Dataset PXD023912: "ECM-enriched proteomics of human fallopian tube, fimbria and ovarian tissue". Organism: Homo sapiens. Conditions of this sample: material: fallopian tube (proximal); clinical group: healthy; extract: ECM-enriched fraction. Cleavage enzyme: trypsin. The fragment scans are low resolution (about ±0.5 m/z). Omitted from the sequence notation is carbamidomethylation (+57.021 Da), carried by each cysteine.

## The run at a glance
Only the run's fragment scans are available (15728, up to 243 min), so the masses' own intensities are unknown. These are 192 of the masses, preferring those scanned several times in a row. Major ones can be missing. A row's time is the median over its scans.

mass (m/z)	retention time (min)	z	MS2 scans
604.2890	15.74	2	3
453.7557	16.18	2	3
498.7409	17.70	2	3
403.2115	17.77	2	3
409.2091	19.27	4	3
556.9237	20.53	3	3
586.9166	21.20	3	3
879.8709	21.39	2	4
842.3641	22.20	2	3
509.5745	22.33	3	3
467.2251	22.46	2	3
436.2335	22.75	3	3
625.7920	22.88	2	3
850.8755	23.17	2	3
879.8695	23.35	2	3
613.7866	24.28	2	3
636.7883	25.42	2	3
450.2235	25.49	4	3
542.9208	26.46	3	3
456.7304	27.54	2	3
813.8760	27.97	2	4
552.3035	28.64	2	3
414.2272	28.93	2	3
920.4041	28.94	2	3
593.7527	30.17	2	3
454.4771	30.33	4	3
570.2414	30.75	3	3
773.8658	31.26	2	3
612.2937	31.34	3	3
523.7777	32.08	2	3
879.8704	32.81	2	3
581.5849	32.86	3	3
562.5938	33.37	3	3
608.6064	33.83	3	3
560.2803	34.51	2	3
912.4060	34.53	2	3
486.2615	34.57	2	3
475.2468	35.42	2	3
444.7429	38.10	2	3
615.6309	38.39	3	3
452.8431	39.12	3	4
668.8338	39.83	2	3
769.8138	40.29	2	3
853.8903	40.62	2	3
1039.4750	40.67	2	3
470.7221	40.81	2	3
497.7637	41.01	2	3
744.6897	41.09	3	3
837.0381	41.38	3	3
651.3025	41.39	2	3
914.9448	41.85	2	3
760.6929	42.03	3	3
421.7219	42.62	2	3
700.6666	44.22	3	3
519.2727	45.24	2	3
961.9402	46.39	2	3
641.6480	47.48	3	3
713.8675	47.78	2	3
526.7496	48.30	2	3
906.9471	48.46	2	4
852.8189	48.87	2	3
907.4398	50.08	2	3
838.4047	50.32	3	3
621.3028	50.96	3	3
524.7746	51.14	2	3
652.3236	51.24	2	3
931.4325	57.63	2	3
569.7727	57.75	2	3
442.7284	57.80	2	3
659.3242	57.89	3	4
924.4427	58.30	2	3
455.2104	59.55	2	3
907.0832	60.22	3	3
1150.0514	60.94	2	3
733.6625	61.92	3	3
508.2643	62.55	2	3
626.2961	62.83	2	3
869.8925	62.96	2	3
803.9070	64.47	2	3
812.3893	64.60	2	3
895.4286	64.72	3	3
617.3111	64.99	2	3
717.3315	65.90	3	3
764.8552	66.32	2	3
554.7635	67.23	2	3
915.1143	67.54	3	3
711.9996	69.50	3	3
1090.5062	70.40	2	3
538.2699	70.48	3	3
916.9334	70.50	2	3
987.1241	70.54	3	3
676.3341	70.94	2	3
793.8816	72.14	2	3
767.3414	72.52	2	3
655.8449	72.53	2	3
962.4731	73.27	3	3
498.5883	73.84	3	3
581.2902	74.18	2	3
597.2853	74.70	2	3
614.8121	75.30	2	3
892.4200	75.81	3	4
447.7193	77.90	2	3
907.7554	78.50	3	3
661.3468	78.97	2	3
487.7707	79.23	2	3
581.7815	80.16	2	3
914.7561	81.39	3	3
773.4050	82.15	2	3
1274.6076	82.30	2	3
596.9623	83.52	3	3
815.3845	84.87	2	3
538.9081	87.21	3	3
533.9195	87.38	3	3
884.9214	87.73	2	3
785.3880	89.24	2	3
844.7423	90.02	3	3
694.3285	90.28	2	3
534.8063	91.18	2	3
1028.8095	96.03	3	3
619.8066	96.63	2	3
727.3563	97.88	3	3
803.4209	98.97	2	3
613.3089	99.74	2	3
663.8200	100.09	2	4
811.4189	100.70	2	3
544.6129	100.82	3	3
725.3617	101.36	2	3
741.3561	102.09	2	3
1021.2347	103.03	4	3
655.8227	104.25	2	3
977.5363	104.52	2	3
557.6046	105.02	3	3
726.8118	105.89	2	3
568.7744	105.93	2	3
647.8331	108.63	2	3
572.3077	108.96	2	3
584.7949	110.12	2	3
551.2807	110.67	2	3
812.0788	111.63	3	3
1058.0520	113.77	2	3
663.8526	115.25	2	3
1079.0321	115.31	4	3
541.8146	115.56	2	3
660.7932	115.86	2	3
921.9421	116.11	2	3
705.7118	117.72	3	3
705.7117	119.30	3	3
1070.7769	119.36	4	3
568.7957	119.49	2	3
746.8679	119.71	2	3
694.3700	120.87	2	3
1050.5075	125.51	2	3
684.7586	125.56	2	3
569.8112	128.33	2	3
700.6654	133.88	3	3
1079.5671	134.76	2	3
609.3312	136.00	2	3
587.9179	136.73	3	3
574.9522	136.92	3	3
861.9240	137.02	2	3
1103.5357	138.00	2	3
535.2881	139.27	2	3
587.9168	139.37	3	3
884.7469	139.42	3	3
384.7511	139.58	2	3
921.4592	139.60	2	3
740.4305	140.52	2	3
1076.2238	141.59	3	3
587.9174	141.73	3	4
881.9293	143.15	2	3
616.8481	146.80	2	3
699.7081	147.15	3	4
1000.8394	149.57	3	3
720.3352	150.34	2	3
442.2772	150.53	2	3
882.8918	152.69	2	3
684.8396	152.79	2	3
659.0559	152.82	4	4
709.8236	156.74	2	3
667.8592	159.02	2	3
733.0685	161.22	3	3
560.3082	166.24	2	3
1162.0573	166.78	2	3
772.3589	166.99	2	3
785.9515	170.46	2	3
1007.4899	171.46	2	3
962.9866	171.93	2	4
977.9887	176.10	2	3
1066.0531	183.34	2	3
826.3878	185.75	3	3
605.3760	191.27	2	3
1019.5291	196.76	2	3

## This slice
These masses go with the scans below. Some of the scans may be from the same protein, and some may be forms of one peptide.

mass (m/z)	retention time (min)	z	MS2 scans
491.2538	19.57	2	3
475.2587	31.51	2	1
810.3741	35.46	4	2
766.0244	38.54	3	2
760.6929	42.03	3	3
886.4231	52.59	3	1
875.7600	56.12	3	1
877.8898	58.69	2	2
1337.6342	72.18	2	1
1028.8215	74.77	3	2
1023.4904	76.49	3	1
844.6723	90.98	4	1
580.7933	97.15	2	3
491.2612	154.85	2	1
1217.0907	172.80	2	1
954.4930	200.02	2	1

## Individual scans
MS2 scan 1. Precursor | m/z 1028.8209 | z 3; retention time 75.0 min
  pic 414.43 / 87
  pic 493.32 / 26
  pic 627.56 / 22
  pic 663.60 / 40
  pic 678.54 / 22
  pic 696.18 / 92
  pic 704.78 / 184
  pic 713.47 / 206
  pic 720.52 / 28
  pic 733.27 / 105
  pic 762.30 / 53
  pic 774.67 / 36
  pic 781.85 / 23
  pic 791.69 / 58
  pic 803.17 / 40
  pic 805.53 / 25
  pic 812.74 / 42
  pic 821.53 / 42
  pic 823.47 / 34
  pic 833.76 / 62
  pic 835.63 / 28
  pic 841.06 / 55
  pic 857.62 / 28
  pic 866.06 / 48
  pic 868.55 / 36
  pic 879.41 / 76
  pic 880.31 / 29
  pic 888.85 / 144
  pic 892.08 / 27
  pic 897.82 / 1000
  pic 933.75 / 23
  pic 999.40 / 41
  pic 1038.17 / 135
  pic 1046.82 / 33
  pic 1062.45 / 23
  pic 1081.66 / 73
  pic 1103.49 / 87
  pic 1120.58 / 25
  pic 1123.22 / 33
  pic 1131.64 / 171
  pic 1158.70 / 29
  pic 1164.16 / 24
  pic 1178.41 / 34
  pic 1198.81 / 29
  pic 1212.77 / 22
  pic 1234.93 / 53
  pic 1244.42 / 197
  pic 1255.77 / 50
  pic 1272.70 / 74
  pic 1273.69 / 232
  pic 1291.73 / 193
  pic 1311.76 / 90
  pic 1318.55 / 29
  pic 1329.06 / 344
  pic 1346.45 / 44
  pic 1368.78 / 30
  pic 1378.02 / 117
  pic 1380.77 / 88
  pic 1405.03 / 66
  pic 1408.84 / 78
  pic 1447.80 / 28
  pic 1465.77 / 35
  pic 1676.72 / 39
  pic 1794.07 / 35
Annotation: y4 (414.43) | y14(2+) (704.78) | y7 (713.47) | b9-H2O (805.53) | y17(2+) (812.74) | b9 (823.47) | y18(2+) (841.06) | y19-H2O(2+) or y19-NH3(2+) (888.85) | y19(2+) (897.82) | y22(2+) (1046.82) | y23(2+) (1103.49) | y24(2+) (1131.64) | y12 (1198.81) | y26(2+) (1244.42) | y27(2+) (1272.70) | b14-H2O (1273.69) | b14 (1291.73) | y13 (1311.76) | y28(2+) (1329.06) | y29-H2O(2+) (1368.78) | y29(2+) (1378.02) | y14 (1408.84) | y15 (1465.77) | y19 (1794.07)
ID: GDTGPP[Oxidation]GPQGLQGLP[Oxidation]GTGGPP[Oxidation]GENGKP[Oxidation]GEP[Oxidation]GPK
Conf.: 65%

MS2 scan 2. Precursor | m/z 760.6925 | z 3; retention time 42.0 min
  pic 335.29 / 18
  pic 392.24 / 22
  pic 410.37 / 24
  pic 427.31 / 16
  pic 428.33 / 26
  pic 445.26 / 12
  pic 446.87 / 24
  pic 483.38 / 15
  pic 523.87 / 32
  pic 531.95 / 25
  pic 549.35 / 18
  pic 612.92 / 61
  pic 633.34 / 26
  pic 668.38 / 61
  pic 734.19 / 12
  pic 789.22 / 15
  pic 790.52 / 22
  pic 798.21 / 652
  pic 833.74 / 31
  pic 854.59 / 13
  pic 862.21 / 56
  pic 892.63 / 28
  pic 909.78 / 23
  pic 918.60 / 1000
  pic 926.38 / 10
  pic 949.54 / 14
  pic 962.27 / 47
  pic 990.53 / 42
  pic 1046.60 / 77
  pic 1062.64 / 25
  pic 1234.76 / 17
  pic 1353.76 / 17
Annotation: b5-NH3 (428.33) | b5 (445.26) | y10(2+) (446.87) | y12(2+) (523.87) | y18(2+) (798.21) | y19(2+) (833.74) | y20(2+) (862.21) | y10 (892.63) | y21(2+) (918.60) | y22(2+) (962.27) | y23(2+) (990.53) | y12 (1046.60) | y15 (1353.76)
ID: GENGSP[Oxidation]GAP[Oxidation]GAP[Oxidation]GHPGPP[Oxidation]GPVGPAGK
Conf.: 25%
Alternatives: GENGSP[Oxidation]GAP[Oxidation]GAPGHP[Oxidation]GPP[Oxidation]GPVGPAGK (5%)

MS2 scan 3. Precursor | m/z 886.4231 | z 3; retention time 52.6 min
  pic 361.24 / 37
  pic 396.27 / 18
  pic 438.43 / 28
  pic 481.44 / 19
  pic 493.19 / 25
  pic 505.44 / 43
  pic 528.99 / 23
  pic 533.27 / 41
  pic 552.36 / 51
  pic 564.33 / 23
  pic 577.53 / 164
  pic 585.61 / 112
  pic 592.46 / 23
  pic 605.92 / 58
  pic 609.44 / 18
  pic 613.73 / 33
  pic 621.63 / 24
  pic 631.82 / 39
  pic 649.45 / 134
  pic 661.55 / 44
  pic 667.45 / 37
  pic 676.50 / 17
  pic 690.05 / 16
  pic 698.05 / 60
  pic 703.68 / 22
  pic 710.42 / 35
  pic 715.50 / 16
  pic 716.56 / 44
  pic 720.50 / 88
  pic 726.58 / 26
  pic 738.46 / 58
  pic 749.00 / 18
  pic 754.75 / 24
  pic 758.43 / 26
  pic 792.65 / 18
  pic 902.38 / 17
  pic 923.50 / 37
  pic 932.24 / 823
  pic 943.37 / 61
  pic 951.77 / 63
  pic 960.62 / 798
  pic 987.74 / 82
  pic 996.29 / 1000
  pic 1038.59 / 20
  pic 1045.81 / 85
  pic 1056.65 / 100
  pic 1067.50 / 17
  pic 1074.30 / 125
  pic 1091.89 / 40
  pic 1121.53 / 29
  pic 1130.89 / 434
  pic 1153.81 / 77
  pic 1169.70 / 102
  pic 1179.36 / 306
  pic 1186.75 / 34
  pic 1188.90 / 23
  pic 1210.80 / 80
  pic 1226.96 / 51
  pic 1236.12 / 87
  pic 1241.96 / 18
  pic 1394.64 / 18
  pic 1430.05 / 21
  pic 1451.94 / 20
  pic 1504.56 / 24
Annotation: nothing assigned
ID: none found

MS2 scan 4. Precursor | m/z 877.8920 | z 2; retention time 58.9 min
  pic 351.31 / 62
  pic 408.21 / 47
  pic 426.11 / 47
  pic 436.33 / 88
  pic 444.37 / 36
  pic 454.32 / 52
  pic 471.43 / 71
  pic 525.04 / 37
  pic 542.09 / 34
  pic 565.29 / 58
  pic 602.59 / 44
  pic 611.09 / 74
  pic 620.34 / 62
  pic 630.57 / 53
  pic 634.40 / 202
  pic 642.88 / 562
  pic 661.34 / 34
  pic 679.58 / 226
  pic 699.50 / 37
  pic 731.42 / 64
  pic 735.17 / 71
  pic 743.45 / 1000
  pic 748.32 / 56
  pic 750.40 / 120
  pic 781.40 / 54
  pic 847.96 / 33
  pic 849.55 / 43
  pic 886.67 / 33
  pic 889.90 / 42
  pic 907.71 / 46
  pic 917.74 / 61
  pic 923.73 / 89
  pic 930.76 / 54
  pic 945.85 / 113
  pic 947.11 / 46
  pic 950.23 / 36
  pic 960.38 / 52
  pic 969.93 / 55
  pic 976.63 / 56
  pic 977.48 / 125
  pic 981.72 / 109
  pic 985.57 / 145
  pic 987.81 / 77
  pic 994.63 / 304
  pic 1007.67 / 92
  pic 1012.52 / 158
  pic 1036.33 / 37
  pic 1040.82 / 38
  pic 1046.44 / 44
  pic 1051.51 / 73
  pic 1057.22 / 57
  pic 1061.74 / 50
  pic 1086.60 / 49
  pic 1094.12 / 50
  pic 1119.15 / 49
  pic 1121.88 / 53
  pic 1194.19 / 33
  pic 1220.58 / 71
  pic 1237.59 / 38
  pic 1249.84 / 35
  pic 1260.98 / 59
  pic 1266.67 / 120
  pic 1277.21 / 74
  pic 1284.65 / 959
Annotation: y9(2+) (436.33) | b5-NH3 (454.32) | b5 (471.43) | y13(2+) (642.88) | y14(2+) (699.50) | y7 (743.45) | y17(2+) (849.55) | y10 (985.57) | b11-H2O (994.63) | b11 (1012.52) | y13-H2O (1266.67) | y13 (1284.65)
ID: GENGLP[Oxidation]GENGAP[Oxidation]GPM[Oxidation]GPR
Conf.: 15%
Alternatives: GENGLP[Oxidation]GENGAP[Oxidation]GP[Oxidation]MGPR (10%); GENGLP[Oxidation]GENGAP[Oxidation]GPMGP[Oxidation]R (10%)

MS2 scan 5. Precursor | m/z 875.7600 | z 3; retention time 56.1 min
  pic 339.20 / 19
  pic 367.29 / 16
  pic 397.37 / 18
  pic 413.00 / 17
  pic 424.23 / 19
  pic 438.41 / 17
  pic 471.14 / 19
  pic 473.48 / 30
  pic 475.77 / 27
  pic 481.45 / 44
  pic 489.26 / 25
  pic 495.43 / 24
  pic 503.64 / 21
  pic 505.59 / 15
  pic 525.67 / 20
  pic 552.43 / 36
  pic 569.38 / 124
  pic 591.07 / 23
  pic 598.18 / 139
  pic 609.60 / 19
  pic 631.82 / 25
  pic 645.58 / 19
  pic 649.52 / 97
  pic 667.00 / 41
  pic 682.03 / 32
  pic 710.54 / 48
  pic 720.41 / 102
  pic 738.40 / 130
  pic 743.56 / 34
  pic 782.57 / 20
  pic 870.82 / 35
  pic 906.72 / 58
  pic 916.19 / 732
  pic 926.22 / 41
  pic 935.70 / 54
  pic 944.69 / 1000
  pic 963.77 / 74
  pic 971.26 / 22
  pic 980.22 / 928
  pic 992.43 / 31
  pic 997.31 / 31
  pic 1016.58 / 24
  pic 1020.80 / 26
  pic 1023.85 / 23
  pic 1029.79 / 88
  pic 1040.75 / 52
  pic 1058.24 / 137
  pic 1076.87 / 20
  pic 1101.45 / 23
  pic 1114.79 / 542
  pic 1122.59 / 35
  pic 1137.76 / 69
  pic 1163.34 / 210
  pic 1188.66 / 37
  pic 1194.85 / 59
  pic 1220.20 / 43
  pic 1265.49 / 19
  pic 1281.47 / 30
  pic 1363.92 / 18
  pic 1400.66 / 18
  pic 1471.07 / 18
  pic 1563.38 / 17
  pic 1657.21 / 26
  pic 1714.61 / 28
Annotation: y4 (489.26) | y11(2+) (569.38) | y12(2+) (598.18) | b8-H2O (649.52) | y14(2+) (682.03) | b9-H2O (720.41) | b9 (738.40) | y20(2+) (916.19) | y21-H2O(2+) (935.70) | y21(2+) (944.69) | y22-H2O(2+) (971.26) | y22(2+) (980.22) | y23-H2O(2+) (1020.80) | y23(2+) (1029.79) | y10 (1040.75) | y24(2+) (1058.24) | y25(2+) (1114.79) | y11 (1137.76) | y26(2+) (1163.34) | b15-H2O (1188.66) | y12 (1194.85) | y28(2+) (1220.20)
ID: GEGGPP[Oxidation]GVAGPP[Oxidation]GGSGPAGPP[Oxidation]GPQGVKGER
Conf.: 65%

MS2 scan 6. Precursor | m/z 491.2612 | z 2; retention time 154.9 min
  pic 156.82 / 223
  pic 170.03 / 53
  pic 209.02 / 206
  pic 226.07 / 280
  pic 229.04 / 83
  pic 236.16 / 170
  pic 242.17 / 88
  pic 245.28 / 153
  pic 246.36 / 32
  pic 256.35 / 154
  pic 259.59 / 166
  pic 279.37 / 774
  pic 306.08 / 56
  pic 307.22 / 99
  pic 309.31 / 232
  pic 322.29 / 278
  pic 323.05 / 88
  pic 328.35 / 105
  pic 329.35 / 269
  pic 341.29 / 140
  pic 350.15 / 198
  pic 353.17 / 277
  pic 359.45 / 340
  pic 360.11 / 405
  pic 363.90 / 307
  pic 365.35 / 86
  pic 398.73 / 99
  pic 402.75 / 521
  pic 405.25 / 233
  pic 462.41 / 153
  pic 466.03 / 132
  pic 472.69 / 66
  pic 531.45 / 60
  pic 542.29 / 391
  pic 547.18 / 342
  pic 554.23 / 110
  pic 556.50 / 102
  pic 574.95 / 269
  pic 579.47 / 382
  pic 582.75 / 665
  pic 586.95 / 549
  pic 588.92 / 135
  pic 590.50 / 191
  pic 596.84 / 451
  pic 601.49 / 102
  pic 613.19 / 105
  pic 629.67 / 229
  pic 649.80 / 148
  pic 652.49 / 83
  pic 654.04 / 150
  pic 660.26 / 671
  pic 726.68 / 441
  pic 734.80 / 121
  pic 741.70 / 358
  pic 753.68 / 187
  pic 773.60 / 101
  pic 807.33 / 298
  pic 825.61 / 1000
Annotation: b2 (256.35) | y2 (322.29) | y5(2+) (363.90) | b4 (531.45) | y4 (579.47) | b5 (660.26) | b6 (807.33) | y6 (825.61)
ID: [Carbamyl]-IVFQEFR
Conf.: 90%

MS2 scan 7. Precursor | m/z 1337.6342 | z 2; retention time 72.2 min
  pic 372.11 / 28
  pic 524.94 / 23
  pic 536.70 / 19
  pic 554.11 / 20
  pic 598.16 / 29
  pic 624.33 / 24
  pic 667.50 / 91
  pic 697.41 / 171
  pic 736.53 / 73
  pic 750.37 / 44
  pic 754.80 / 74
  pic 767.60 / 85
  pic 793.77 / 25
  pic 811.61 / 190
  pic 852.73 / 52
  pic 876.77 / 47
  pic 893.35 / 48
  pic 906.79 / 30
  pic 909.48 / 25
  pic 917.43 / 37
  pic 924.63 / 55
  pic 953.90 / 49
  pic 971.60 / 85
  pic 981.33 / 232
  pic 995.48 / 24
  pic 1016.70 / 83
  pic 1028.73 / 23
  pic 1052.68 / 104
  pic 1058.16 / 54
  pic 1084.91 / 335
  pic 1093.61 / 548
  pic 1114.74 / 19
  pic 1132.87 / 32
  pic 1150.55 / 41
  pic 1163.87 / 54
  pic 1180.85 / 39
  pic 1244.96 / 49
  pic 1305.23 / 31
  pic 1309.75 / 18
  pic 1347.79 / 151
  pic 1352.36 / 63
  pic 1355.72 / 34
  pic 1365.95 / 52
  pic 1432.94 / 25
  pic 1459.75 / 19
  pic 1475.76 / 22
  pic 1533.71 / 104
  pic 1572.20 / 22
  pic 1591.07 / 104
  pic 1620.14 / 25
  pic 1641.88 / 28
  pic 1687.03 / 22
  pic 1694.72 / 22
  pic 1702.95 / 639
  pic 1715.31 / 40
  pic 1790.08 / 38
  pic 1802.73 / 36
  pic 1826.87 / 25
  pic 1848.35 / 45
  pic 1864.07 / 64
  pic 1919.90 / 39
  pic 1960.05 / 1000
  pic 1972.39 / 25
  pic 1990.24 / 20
Annotation: y7 (667.50) | b8-NH3 (697.41) | y8-H2O (736.53) | y8 (754.80) | y17(2+) (767.60) | y9 (811.61) | y19(2+) (852.73) | y10-H2O (906.79) | y10 (924.63) | b11 (971.60) | y22(2+) (981.33) | y23(2+) (1016.70) | y12 (1052.68) | b12 or y25-H2O(2+) (1084.91) | y25(2+) (1093.61) | y13-NH3 (1163.87) | y13 (1180.85) | b15 (1309.75) | y15-H2O (1347.79) | y15 (1365.95) | y17 (1533.71) | y18 (1591.07) | y19-NH3 (1687.03) | b21 (1864.07) | b23-H2O (1990.24)
ID: GFP[Oxidation]GNPGAP[Oxidation]GSP[Oxidation]GPAGQQGAIGSP[Oxidation]GPAGPR
Conf.: 70%

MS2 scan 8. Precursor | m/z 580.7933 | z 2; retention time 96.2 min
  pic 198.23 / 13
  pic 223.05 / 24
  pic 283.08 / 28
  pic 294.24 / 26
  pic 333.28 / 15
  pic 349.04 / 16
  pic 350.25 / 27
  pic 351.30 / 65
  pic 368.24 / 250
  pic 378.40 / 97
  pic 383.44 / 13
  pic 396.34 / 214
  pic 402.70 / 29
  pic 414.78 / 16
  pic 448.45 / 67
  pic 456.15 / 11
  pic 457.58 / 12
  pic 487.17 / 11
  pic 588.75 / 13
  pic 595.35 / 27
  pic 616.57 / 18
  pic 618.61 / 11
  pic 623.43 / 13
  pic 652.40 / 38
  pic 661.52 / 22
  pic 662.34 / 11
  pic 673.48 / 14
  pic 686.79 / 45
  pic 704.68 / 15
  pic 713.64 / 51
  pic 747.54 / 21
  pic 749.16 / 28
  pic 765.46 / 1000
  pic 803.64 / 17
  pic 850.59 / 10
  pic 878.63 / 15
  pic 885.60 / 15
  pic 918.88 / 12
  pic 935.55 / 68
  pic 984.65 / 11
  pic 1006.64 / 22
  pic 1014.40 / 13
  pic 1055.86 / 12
Annotation: b4 (283.08) | a5 (368.24) | b5-H2O (378.40) | b5 (396.34) | y4 (448.45) | y5 (595.35) | y6 (652.40) | b8 (713.64) | y7 (765.46) | y9 (935.55) | y10 (1006.64)
ID: GPAGIP[Oxidation]GFP[Oxidation]GMK
Conf.: 50%
Alternatives: GPAGIP[Oxidation]GFPGM[Oxidation]K (35%)

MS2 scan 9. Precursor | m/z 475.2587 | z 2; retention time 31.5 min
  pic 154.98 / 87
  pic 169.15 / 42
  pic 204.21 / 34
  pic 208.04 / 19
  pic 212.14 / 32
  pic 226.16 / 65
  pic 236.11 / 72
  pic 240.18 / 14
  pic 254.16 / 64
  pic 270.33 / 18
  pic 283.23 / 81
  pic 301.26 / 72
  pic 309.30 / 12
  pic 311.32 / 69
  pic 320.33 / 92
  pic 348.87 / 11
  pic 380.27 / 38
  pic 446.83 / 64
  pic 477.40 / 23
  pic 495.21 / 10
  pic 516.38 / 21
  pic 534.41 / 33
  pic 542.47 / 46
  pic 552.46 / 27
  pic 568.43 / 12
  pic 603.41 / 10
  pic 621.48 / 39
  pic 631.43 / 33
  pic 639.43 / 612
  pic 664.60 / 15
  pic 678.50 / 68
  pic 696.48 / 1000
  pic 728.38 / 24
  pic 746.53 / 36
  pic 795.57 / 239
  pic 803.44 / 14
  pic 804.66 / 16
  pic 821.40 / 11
Annotation: y2 (204.21) | a3 (226.16) | b3-H2O (236.11) | b3 (254.16) | a4 or y3-H2O (283.23) | y3 (301.26) | b4 (311.32) | y7(2+) (320.33) | y10(2+) (446.83) | b6-H2O (477.40) | b7-H2O (534.41) | y6 (542.47) | b7 (552.46) | b8-H2O (631.43) | y7 (639.43) | y8-H2O (678.50) | y8 (696.48) | b9-H2O (728.38) | b9 (746.53) | y9 (795.57)
ID: GPVGPSGPPGK
Conf.: 99%

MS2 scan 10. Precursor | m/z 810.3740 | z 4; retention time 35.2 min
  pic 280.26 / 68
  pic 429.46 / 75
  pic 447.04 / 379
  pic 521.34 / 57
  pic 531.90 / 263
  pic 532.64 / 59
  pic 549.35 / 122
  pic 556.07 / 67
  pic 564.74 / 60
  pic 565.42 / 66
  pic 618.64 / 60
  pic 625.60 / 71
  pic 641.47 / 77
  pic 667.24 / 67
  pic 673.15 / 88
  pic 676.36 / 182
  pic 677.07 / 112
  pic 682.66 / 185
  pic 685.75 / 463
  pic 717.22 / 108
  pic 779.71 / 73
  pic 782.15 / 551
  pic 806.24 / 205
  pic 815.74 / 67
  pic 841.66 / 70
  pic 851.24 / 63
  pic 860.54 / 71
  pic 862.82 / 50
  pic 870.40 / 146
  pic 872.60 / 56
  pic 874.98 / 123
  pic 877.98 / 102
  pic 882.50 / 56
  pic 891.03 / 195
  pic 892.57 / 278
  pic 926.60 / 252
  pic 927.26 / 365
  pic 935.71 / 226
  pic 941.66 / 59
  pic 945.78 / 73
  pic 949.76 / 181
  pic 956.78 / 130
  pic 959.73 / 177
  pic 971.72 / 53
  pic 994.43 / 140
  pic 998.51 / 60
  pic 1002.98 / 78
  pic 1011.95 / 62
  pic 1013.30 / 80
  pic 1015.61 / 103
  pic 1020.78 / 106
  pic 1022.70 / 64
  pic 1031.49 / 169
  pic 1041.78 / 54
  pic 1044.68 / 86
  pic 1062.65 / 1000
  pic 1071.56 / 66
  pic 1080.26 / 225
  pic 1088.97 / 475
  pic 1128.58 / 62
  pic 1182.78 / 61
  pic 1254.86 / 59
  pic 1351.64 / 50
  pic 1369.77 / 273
Annotation: y5 (429.46) | y10(2+) (447.04) | y12(2+) (531.90) | b12(2+) (565.42) | y8 (682.66) | y15(2+) (685.75) | y19(2+) (841.66) | y20(2+) (870.40) | b20-H2O(2+) (891.03) | y10 (892.57) | y21(2+) or b21-H2O(2+) (926.60) | b21(2+) (935.71) | y23(2+) (998.51) | b23(2+) (1020.78) | b35(3+) (1031.49) | y12-H2O (1044.68) | y12 (1062.65) | b24-H2O(2+) (1080.26) | b24(2+) (1088.97) | y15 (1369.77)
ID: DGSP[Oxidation]GGKGDRGENGSP[Oxidation]GAP[Oxidation]GAP[Oxidation]GHP[Oxidation]GPP[Oxidation]GPVGPAGK
Conf.: 65%
Alternatives: DGSP[Oxidation]GGKGDRGENGSP[Oxidation]GAP[Oxidation]GAP[Oxidation]GHP[Oxidation]GP[Oxidation]PGPVGPAGK (5%)

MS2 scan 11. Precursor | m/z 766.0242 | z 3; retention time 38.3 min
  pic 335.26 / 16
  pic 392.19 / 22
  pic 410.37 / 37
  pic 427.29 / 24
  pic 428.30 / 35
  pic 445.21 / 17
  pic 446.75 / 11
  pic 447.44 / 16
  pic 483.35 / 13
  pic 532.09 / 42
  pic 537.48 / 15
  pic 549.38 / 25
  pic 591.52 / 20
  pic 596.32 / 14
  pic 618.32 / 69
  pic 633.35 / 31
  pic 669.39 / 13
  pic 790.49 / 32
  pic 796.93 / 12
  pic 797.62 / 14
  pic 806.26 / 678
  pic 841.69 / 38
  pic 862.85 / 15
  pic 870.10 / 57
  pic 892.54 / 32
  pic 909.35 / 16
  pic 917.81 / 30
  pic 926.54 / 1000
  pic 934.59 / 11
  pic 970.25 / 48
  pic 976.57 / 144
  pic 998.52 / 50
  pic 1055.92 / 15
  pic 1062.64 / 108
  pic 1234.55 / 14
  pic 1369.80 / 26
Annotation: b5-H2O (427.29) | b5-NH3 (428.30) | b5 (445.21) | b13(2+) (549.38) | y13-H2O(2+) (591.52) | y18(2+) (806.26) | y19(2+) (841.69) | y20(2+) (870.10) | y10 (892.54) | y21(2+) (926.54) | y22(2+) (970.25) | y23(2+) (998.52) | y12 (1062.64) | b14 (1234.55) | y15 (1369.80)
ID: GENGSP[Oxidation]GAP[Oxidation]GAP[Oxidation]GHP[Oxidation]GPP[Oxidation]GPVGPAGK
Conf.: 35%

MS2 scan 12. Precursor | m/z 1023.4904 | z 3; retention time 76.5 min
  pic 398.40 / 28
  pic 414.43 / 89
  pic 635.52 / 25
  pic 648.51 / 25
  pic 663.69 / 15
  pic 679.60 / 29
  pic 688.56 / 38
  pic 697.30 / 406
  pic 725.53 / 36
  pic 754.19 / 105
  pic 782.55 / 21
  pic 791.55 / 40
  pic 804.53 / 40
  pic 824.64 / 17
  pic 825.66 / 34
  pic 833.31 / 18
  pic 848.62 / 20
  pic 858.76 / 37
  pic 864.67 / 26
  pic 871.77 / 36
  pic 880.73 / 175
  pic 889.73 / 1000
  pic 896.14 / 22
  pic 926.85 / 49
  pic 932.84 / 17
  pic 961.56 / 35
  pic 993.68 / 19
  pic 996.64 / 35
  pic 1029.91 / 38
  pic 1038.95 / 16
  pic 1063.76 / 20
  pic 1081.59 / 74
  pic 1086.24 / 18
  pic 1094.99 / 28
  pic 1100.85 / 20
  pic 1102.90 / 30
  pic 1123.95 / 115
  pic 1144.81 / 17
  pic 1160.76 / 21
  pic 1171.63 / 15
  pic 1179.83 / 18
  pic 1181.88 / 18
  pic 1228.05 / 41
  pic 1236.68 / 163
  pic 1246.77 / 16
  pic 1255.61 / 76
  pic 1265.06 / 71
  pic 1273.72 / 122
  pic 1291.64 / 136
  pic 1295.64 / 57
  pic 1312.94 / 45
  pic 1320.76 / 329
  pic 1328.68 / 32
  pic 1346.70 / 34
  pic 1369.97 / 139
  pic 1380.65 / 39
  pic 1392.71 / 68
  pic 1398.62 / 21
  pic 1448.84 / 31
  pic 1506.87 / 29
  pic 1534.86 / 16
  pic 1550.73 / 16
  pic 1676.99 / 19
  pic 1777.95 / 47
Annotation: y4 (414.43) | y13(2+) (648.51) | y7 (697.30) | y15(2+) (725.53) | y16(2+) (754.19) | y17(2+) (804.53) | y8 (825.66) | y19(2+) (889.73) | y10 (996.64) | y23(2+) (1094.99) | y24(2+) (1123.95) | b14-H2O (1273.72) | b14 (1291.64) | y13 (1295.64) | y28(2+) (1320.76) | y29(2+) (1369.97) | y14 (1392.71) | y31(2+) (1448.84) | y19 (1777.95)
ID: GDTGPP[Oxidation]GPQGLQGLP[Oxidation]GTGGPP[Oxidation]GENGKPGEP[Oxidation]GPK
Conf.: 35%
Alternatives: GDTGPP[Oxidation]GPQGLQGLP[Oxidation]GTGGPP[Oxidation]GENGKP[Oxidation]GEPGPK (25%)

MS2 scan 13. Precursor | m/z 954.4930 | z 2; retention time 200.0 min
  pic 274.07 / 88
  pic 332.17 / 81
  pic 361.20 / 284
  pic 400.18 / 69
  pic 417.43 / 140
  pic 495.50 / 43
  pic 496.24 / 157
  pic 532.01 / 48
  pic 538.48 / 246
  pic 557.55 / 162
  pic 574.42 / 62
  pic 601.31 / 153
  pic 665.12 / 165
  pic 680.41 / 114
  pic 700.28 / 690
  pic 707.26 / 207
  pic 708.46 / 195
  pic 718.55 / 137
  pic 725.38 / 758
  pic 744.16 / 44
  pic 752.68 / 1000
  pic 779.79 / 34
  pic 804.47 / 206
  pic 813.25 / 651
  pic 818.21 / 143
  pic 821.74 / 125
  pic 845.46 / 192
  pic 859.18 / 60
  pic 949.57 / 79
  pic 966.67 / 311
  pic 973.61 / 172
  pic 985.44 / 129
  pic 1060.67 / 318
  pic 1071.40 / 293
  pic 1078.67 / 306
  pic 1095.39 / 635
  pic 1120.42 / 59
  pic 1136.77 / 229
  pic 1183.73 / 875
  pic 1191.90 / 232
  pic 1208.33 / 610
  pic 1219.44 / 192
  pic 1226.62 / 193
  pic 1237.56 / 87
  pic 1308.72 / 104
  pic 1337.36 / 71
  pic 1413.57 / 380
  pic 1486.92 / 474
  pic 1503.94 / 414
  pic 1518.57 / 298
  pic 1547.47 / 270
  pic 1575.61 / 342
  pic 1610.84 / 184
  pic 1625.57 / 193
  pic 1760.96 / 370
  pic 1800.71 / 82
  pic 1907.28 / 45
Annotation: y3 (332.17) | b5 (601.31) | b6 (700.28) | y6-H2O (707.26) | y6 (725.38) | y13(2+) (752.68) | b7 (813.25) | y8-NH3 (949.57) | y8 (966.67) | y9 (1095.39) | b10 (1183.73) | y10 (1208.33) | b12 (1413.57) | y13 (1503.94)
ID: [Carbamyl]-TLFPVVLEQLDDYNAK
Conf.: 90%

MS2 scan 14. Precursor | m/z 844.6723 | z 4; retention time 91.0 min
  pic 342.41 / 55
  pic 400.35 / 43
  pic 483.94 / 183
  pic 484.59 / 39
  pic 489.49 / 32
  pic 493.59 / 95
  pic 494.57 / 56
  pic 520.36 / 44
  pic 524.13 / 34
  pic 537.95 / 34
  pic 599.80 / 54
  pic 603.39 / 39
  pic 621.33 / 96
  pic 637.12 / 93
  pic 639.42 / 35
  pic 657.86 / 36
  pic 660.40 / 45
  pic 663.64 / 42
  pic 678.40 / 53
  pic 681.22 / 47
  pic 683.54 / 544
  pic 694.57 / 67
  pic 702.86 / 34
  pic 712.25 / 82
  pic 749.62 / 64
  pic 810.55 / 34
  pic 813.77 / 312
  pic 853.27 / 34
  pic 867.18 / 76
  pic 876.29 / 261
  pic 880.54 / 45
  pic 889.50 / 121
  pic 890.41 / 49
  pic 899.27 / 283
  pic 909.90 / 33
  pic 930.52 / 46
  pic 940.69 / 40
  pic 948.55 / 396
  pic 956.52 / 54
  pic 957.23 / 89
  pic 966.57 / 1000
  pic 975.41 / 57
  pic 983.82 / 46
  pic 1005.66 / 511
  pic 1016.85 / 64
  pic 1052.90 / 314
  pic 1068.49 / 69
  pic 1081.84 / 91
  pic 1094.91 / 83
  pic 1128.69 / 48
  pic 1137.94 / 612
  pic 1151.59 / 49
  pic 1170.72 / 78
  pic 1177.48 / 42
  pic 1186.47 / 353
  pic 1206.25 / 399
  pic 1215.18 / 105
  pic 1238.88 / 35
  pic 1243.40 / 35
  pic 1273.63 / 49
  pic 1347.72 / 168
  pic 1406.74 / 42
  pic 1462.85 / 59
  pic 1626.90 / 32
Annotation: nothing assigned
ID: no reliable match

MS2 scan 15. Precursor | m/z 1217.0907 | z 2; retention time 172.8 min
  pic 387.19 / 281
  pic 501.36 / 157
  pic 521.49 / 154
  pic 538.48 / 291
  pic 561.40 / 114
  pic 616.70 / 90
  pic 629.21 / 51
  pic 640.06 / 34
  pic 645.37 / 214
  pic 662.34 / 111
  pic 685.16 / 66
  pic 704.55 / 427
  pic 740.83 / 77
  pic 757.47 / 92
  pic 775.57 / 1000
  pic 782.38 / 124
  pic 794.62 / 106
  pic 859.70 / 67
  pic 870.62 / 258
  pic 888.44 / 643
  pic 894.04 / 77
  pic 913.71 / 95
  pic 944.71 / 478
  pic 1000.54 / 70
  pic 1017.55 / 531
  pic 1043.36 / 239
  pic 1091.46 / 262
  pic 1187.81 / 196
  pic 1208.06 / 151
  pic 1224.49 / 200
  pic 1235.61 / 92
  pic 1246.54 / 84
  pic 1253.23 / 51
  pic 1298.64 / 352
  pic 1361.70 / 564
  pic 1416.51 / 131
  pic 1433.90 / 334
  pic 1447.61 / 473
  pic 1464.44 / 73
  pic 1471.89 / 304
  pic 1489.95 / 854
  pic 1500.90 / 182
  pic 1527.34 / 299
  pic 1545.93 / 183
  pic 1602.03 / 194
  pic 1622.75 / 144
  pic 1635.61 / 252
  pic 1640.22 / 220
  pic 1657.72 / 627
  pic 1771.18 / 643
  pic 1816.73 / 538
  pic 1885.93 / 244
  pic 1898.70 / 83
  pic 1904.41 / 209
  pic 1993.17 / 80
Annotation: y3-H2O (387.19) | a5 (501.36) | y5-NH3 (645.37) | y5 (662.34) | y6-H2O (757.47) | y6 (775.57) | y7-H2O (870.62) | y7 (888.44) | b9 (944.71) | y8-NH3 (1000.54) | y8 (1017.55) | b11 (1187.81) | precursor-H2O(2+) (1208.06) | y10 (1246.54) | y11 (1361.70) | b13 (1416.51) | y12 (1489.95) | b14 (1545.93)
ID: [Carbamyl]-DVASLSSQLQDTQELLQEETR
Conf.: 35%

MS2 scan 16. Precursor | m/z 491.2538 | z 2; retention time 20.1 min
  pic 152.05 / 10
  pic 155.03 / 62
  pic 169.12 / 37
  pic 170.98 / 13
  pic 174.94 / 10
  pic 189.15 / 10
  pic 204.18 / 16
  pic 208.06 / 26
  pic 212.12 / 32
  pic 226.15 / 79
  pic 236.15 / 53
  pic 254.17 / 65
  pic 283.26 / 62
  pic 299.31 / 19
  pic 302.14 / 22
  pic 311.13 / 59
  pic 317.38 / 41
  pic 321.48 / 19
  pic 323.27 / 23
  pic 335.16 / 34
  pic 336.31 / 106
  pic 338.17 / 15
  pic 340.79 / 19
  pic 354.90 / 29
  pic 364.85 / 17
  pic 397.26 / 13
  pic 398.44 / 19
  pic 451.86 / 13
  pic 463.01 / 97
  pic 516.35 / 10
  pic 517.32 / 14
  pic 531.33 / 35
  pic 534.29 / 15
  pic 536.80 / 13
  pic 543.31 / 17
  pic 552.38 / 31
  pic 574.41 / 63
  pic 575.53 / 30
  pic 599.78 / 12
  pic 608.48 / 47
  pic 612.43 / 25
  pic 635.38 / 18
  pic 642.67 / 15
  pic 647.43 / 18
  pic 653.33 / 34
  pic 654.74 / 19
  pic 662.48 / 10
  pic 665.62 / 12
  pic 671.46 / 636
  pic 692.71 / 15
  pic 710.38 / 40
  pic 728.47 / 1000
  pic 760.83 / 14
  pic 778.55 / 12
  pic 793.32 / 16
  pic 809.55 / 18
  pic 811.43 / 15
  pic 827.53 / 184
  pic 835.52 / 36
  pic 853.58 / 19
Compared with scan 9, this peptide measures about 31.99 Da heavier. Recurring here: scan 9's b3, b4 and b7. Shifted by that mass, divided by the ion's charge: scan 9's y6 to 574.41, y7 to 671.46, y7(2+) to 336.31, y8 to 728.47, y9 to 827.53.
Annotation: b3-H2O (236.15) | b3 (254.17) | a4 (283.26) | b4 (311.13) | y3 (317.38) | y7(2+) (336.31) | y10(2+) (463.01) | b7 (552.38) | y6 (574.41) | y6 13C (575.53) | y7-H2O (653.33) | y7 (671.46) | y8-H2O (710.38) | y8 (728.47) | y9 (827.53) | b10 (835.52)
ID: GPVGPSGP[Oxidation]P[Oxidation]GK
Conf.: 90%

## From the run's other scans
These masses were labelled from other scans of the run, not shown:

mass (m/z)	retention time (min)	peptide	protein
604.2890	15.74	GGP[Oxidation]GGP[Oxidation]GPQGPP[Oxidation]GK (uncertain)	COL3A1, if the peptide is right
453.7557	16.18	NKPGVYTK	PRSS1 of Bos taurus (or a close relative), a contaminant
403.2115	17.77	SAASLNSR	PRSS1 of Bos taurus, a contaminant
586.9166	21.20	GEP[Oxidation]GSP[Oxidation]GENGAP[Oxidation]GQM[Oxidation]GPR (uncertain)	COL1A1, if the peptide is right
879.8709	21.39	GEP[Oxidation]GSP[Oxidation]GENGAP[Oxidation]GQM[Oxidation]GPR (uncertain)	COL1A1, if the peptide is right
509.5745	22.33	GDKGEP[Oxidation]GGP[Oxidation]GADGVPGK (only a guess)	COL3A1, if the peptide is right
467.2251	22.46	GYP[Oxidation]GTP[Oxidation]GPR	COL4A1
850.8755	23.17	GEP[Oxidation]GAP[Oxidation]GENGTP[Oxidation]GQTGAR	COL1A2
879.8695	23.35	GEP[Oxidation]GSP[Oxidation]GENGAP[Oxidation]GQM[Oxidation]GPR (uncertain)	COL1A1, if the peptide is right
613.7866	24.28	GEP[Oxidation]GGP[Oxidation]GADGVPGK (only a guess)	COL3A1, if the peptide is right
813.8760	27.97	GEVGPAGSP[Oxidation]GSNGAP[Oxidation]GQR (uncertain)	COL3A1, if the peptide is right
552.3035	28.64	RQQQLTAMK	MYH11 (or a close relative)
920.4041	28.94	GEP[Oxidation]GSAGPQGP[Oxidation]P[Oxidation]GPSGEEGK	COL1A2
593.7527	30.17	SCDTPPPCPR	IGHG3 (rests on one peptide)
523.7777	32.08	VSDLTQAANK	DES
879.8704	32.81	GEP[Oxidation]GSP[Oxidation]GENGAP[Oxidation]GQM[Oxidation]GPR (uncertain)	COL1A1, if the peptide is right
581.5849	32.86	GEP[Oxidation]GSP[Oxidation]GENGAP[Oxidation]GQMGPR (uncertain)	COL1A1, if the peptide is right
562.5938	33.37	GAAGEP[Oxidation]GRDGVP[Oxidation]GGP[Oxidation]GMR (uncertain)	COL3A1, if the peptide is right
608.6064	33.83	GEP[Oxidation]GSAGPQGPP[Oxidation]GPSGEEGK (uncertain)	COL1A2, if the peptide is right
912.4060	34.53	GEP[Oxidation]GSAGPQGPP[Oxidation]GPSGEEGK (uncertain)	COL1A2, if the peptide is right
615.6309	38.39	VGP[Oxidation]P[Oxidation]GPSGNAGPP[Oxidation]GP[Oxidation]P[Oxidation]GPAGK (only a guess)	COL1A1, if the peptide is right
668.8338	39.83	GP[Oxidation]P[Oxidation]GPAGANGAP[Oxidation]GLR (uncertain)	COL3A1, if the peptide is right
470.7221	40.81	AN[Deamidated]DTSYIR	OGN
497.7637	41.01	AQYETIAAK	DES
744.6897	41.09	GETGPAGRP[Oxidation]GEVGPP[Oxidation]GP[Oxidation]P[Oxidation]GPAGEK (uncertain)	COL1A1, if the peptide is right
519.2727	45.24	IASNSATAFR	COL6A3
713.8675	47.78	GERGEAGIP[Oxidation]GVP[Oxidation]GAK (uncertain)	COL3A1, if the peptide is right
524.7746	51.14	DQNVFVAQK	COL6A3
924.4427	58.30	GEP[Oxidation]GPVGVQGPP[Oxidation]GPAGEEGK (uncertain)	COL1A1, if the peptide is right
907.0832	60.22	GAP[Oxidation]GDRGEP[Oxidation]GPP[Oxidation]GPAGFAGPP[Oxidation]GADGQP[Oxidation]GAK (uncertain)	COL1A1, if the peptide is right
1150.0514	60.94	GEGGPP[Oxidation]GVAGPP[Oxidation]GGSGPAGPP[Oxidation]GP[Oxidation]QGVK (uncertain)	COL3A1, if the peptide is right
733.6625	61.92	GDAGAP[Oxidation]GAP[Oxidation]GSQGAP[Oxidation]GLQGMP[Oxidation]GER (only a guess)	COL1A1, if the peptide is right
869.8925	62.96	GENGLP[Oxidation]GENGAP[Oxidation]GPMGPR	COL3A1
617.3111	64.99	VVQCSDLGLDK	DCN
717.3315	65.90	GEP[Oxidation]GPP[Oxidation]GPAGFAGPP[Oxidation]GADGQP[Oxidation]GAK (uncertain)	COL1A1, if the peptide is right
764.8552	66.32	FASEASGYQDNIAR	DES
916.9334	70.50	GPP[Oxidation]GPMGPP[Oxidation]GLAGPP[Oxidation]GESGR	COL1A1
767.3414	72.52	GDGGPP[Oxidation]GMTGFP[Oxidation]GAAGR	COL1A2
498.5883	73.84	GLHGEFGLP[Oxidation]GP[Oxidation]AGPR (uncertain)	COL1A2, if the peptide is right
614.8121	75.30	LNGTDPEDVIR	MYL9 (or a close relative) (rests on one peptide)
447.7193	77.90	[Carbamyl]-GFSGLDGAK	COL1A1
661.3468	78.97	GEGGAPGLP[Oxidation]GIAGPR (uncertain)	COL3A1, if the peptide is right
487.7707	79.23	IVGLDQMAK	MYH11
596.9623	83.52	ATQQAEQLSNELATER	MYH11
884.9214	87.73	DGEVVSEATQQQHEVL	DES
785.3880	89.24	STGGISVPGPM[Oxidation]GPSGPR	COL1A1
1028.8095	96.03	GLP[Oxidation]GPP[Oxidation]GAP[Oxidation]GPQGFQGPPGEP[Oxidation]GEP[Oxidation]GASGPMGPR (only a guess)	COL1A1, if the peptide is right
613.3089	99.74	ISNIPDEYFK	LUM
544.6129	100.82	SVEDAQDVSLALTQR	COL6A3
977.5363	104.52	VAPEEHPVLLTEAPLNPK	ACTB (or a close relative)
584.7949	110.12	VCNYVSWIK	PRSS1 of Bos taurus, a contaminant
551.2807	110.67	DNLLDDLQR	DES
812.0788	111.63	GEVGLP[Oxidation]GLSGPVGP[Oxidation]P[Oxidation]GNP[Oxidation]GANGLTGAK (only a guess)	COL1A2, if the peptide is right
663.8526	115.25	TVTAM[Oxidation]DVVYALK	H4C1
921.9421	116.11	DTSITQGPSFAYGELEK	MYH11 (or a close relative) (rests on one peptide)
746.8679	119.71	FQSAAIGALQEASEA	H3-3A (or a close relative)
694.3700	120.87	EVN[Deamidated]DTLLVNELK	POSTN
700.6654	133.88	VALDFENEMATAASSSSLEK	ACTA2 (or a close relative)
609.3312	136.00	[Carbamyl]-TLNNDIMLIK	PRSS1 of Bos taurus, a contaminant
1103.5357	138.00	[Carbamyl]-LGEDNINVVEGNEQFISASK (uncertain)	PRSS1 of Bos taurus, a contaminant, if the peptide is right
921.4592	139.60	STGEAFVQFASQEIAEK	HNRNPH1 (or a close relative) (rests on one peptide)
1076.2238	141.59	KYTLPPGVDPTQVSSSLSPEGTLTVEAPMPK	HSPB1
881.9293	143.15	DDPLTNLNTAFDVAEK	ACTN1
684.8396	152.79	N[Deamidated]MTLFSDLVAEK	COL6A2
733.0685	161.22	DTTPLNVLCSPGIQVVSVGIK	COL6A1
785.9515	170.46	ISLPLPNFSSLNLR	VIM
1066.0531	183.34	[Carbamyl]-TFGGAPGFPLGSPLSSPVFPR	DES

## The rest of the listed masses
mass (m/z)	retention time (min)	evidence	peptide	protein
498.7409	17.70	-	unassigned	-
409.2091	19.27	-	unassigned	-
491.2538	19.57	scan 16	GPVGPSGP[Oxidation]P[Oxidation]GK	COL3A1
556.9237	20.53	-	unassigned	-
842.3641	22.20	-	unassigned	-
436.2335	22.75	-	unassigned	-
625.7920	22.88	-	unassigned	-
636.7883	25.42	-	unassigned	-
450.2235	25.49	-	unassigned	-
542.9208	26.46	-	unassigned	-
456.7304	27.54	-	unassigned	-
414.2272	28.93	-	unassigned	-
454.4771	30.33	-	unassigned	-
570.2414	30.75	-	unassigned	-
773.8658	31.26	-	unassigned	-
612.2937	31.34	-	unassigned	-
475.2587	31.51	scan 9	GPVGPSGPPGK	COL3A1
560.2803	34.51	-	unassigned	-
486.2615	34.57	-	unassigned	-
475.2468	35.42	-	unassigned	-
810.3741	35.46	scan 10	DGSP[Oxidation]GGKGDRGENGSP[Oxidation]GAP[Oxidation]GAP[Oxidation]GHP[Oxidation]GPP[Oxidation]GPVGPAGK (uncertain)	COL3A1, if the peptide is right
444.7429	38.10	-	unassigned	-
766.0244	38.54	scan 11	GENGSP[Oxidation]GAP[Oxidation]GAP[Oxidation]GHP[Oxidation]GPP[Oxidation]GPVGPAGK (only a guess)	COL3A1, if the peptide is right
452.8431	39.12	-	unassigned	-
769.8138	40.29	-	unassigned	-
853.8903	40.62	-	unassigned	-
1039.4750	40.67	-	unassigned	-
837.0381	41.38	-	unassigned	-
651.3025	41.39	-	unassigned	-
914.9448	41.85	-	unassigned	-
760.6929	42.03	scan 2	GENGSP[Oxidation]GAP[Oxidation]GAP[Oxidation]GHPGPP[Oxidation]GPVGPAGK (only a guess)	COL3A1, if the peptide is right
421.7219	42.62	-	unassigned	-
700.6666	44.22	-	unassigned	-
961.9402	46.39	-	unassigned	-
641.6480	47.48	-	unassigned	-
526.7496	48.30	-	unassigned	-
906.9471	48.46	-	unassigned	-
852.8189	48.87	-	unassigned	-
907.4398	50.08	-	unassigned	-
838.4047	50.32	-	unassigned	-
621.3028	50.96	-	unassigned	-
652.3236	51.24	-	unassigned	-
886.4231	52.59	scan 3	unassigned	-
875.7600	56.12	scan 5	GEGGPP[Oxidation]GVAGPP[Oxidation]GGSGPAGPP[Oxidation]GPQGVKGER (uncertain)	COL3A1, if the peptide is right
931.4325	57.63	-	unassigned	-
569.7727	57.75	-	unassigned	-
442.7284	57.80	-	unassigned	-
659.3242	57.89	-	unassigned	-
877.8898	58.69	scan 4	GENGLP[Oxidation]GENGAP[Oxidation]GPM[Oxidation]GPR (only a guess)	COL3A1, if the peptide is right
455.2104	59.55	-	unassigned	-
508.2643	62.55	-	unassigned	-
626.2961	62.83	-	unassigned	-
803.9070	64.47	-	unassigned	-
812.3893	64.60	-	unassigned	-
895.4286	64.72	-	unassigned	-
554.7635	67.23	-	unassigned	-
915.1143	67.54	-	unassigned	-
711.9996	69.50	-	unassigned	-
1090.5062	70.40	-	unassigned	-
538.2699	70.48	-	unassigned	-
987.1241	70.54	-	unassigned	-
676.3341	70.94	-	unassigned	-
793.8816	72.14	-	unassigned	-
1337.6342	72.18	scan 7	GFP[Oxidation]GNPGAP[Oxidation]GSP[Oxidation]GPAGQQGAIGSP[Oxidation]GPAGPR (uncertain)	COL3A1, if the peptide is right
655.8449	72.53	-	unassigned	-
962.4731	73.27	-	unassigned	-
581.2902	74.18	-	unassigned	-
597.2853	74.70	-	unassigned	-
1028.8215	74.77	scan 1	GDTGPP[Oxidation]GPQGLQGLP[Oxidation]GTGGPP[Oxidation]GENGKP[Oxidation]GEP[Oxidation]GPK (uncertain)	COL3A1, if the peptide is right
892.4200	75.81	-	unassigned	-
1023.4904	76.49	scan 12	GDTGPP[Oxidation]GPQGLQGLP[Oxidation]GTGGPP[Oxidation]GENGKPGEP[Oxidation]GPK (only a guess)	COL3A1, if the peptide is right
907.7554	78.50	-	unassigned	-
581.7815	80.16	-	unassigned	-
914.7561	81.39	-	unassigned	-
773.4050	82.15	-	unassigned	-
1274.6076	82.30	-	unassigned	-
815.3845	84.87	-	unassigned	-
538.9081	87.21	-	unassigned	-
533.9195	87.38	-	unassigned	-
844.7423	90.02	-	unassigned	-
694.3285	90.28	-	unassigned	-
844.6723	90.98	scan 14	unassigned	-
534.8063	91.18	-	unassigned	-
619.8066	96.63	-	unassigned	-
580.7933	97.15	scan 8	GPAGIP[Oxidation]GFP[Oxidation]GMK (site uncertain)	COL3A1
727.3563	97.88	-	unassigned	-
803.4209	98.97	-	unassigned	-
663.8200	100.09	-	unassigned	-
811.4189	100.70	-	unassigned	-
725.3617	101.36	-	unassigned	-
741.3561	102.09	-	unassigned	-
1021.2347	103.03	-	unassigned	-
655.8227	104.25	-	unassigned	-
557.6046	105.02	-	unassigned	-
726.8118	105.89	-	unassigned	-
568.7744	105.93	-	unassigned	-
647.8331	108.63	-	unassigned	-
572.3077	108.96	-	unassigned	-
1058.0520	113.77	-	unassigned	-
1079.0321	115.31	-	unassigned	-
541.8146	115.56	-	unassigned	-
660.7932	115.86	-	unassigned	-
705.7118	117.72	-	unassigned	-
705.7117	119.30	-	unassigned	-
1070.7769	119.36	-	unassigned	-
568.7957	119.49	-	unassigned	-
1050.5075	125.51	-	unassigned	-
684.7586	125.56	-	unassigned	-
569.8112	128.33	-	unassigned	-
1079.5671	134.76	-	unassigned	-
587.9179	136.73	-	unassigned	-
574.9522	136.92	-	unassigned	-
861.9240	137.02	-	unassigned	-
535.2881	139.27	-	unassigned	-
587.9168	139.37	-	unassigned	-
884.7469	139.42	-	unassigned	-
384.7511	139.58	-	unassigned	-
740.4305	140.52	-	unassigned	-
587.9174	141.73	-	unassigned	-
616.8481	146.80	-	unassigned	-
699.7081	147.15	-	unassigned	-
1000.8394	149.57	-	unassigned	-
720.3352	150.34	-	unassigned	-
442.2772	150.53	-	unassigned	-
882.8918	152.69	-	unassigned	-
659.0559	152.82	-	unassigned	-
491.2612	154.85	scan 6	[Carbamyl]-IVFQEFR	MYH11 (or a close relative)
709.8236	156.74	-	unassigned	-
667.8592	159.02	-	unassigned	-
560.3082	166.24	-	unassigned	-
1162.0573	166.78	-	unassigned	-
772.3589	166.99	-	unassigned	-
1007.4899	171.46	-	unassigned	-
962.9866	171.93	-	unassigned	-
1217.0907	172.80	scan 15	[Carbamyl]-DVASLSSQLQDTQELLQEETR (only a guess)	MYH11, if the peptide is right
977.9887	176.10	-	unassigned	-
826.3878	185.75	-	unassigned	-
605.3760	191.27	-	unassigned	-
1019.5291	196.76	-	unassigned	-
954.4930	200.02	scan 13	[Carbamyl]-TLFPVVLEQLDDYNAK	LAMA4

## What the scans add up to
- Scans 8, 9 and 16: 2 peptides of Collagen alpha-1(III) chain (COL3A1, P02461). These scans cover residues 252-263 and 1140-1150 of its 1466 residues. Scans 1, 2, 4, 5, 7, 10, 11 and 12 may belong here too.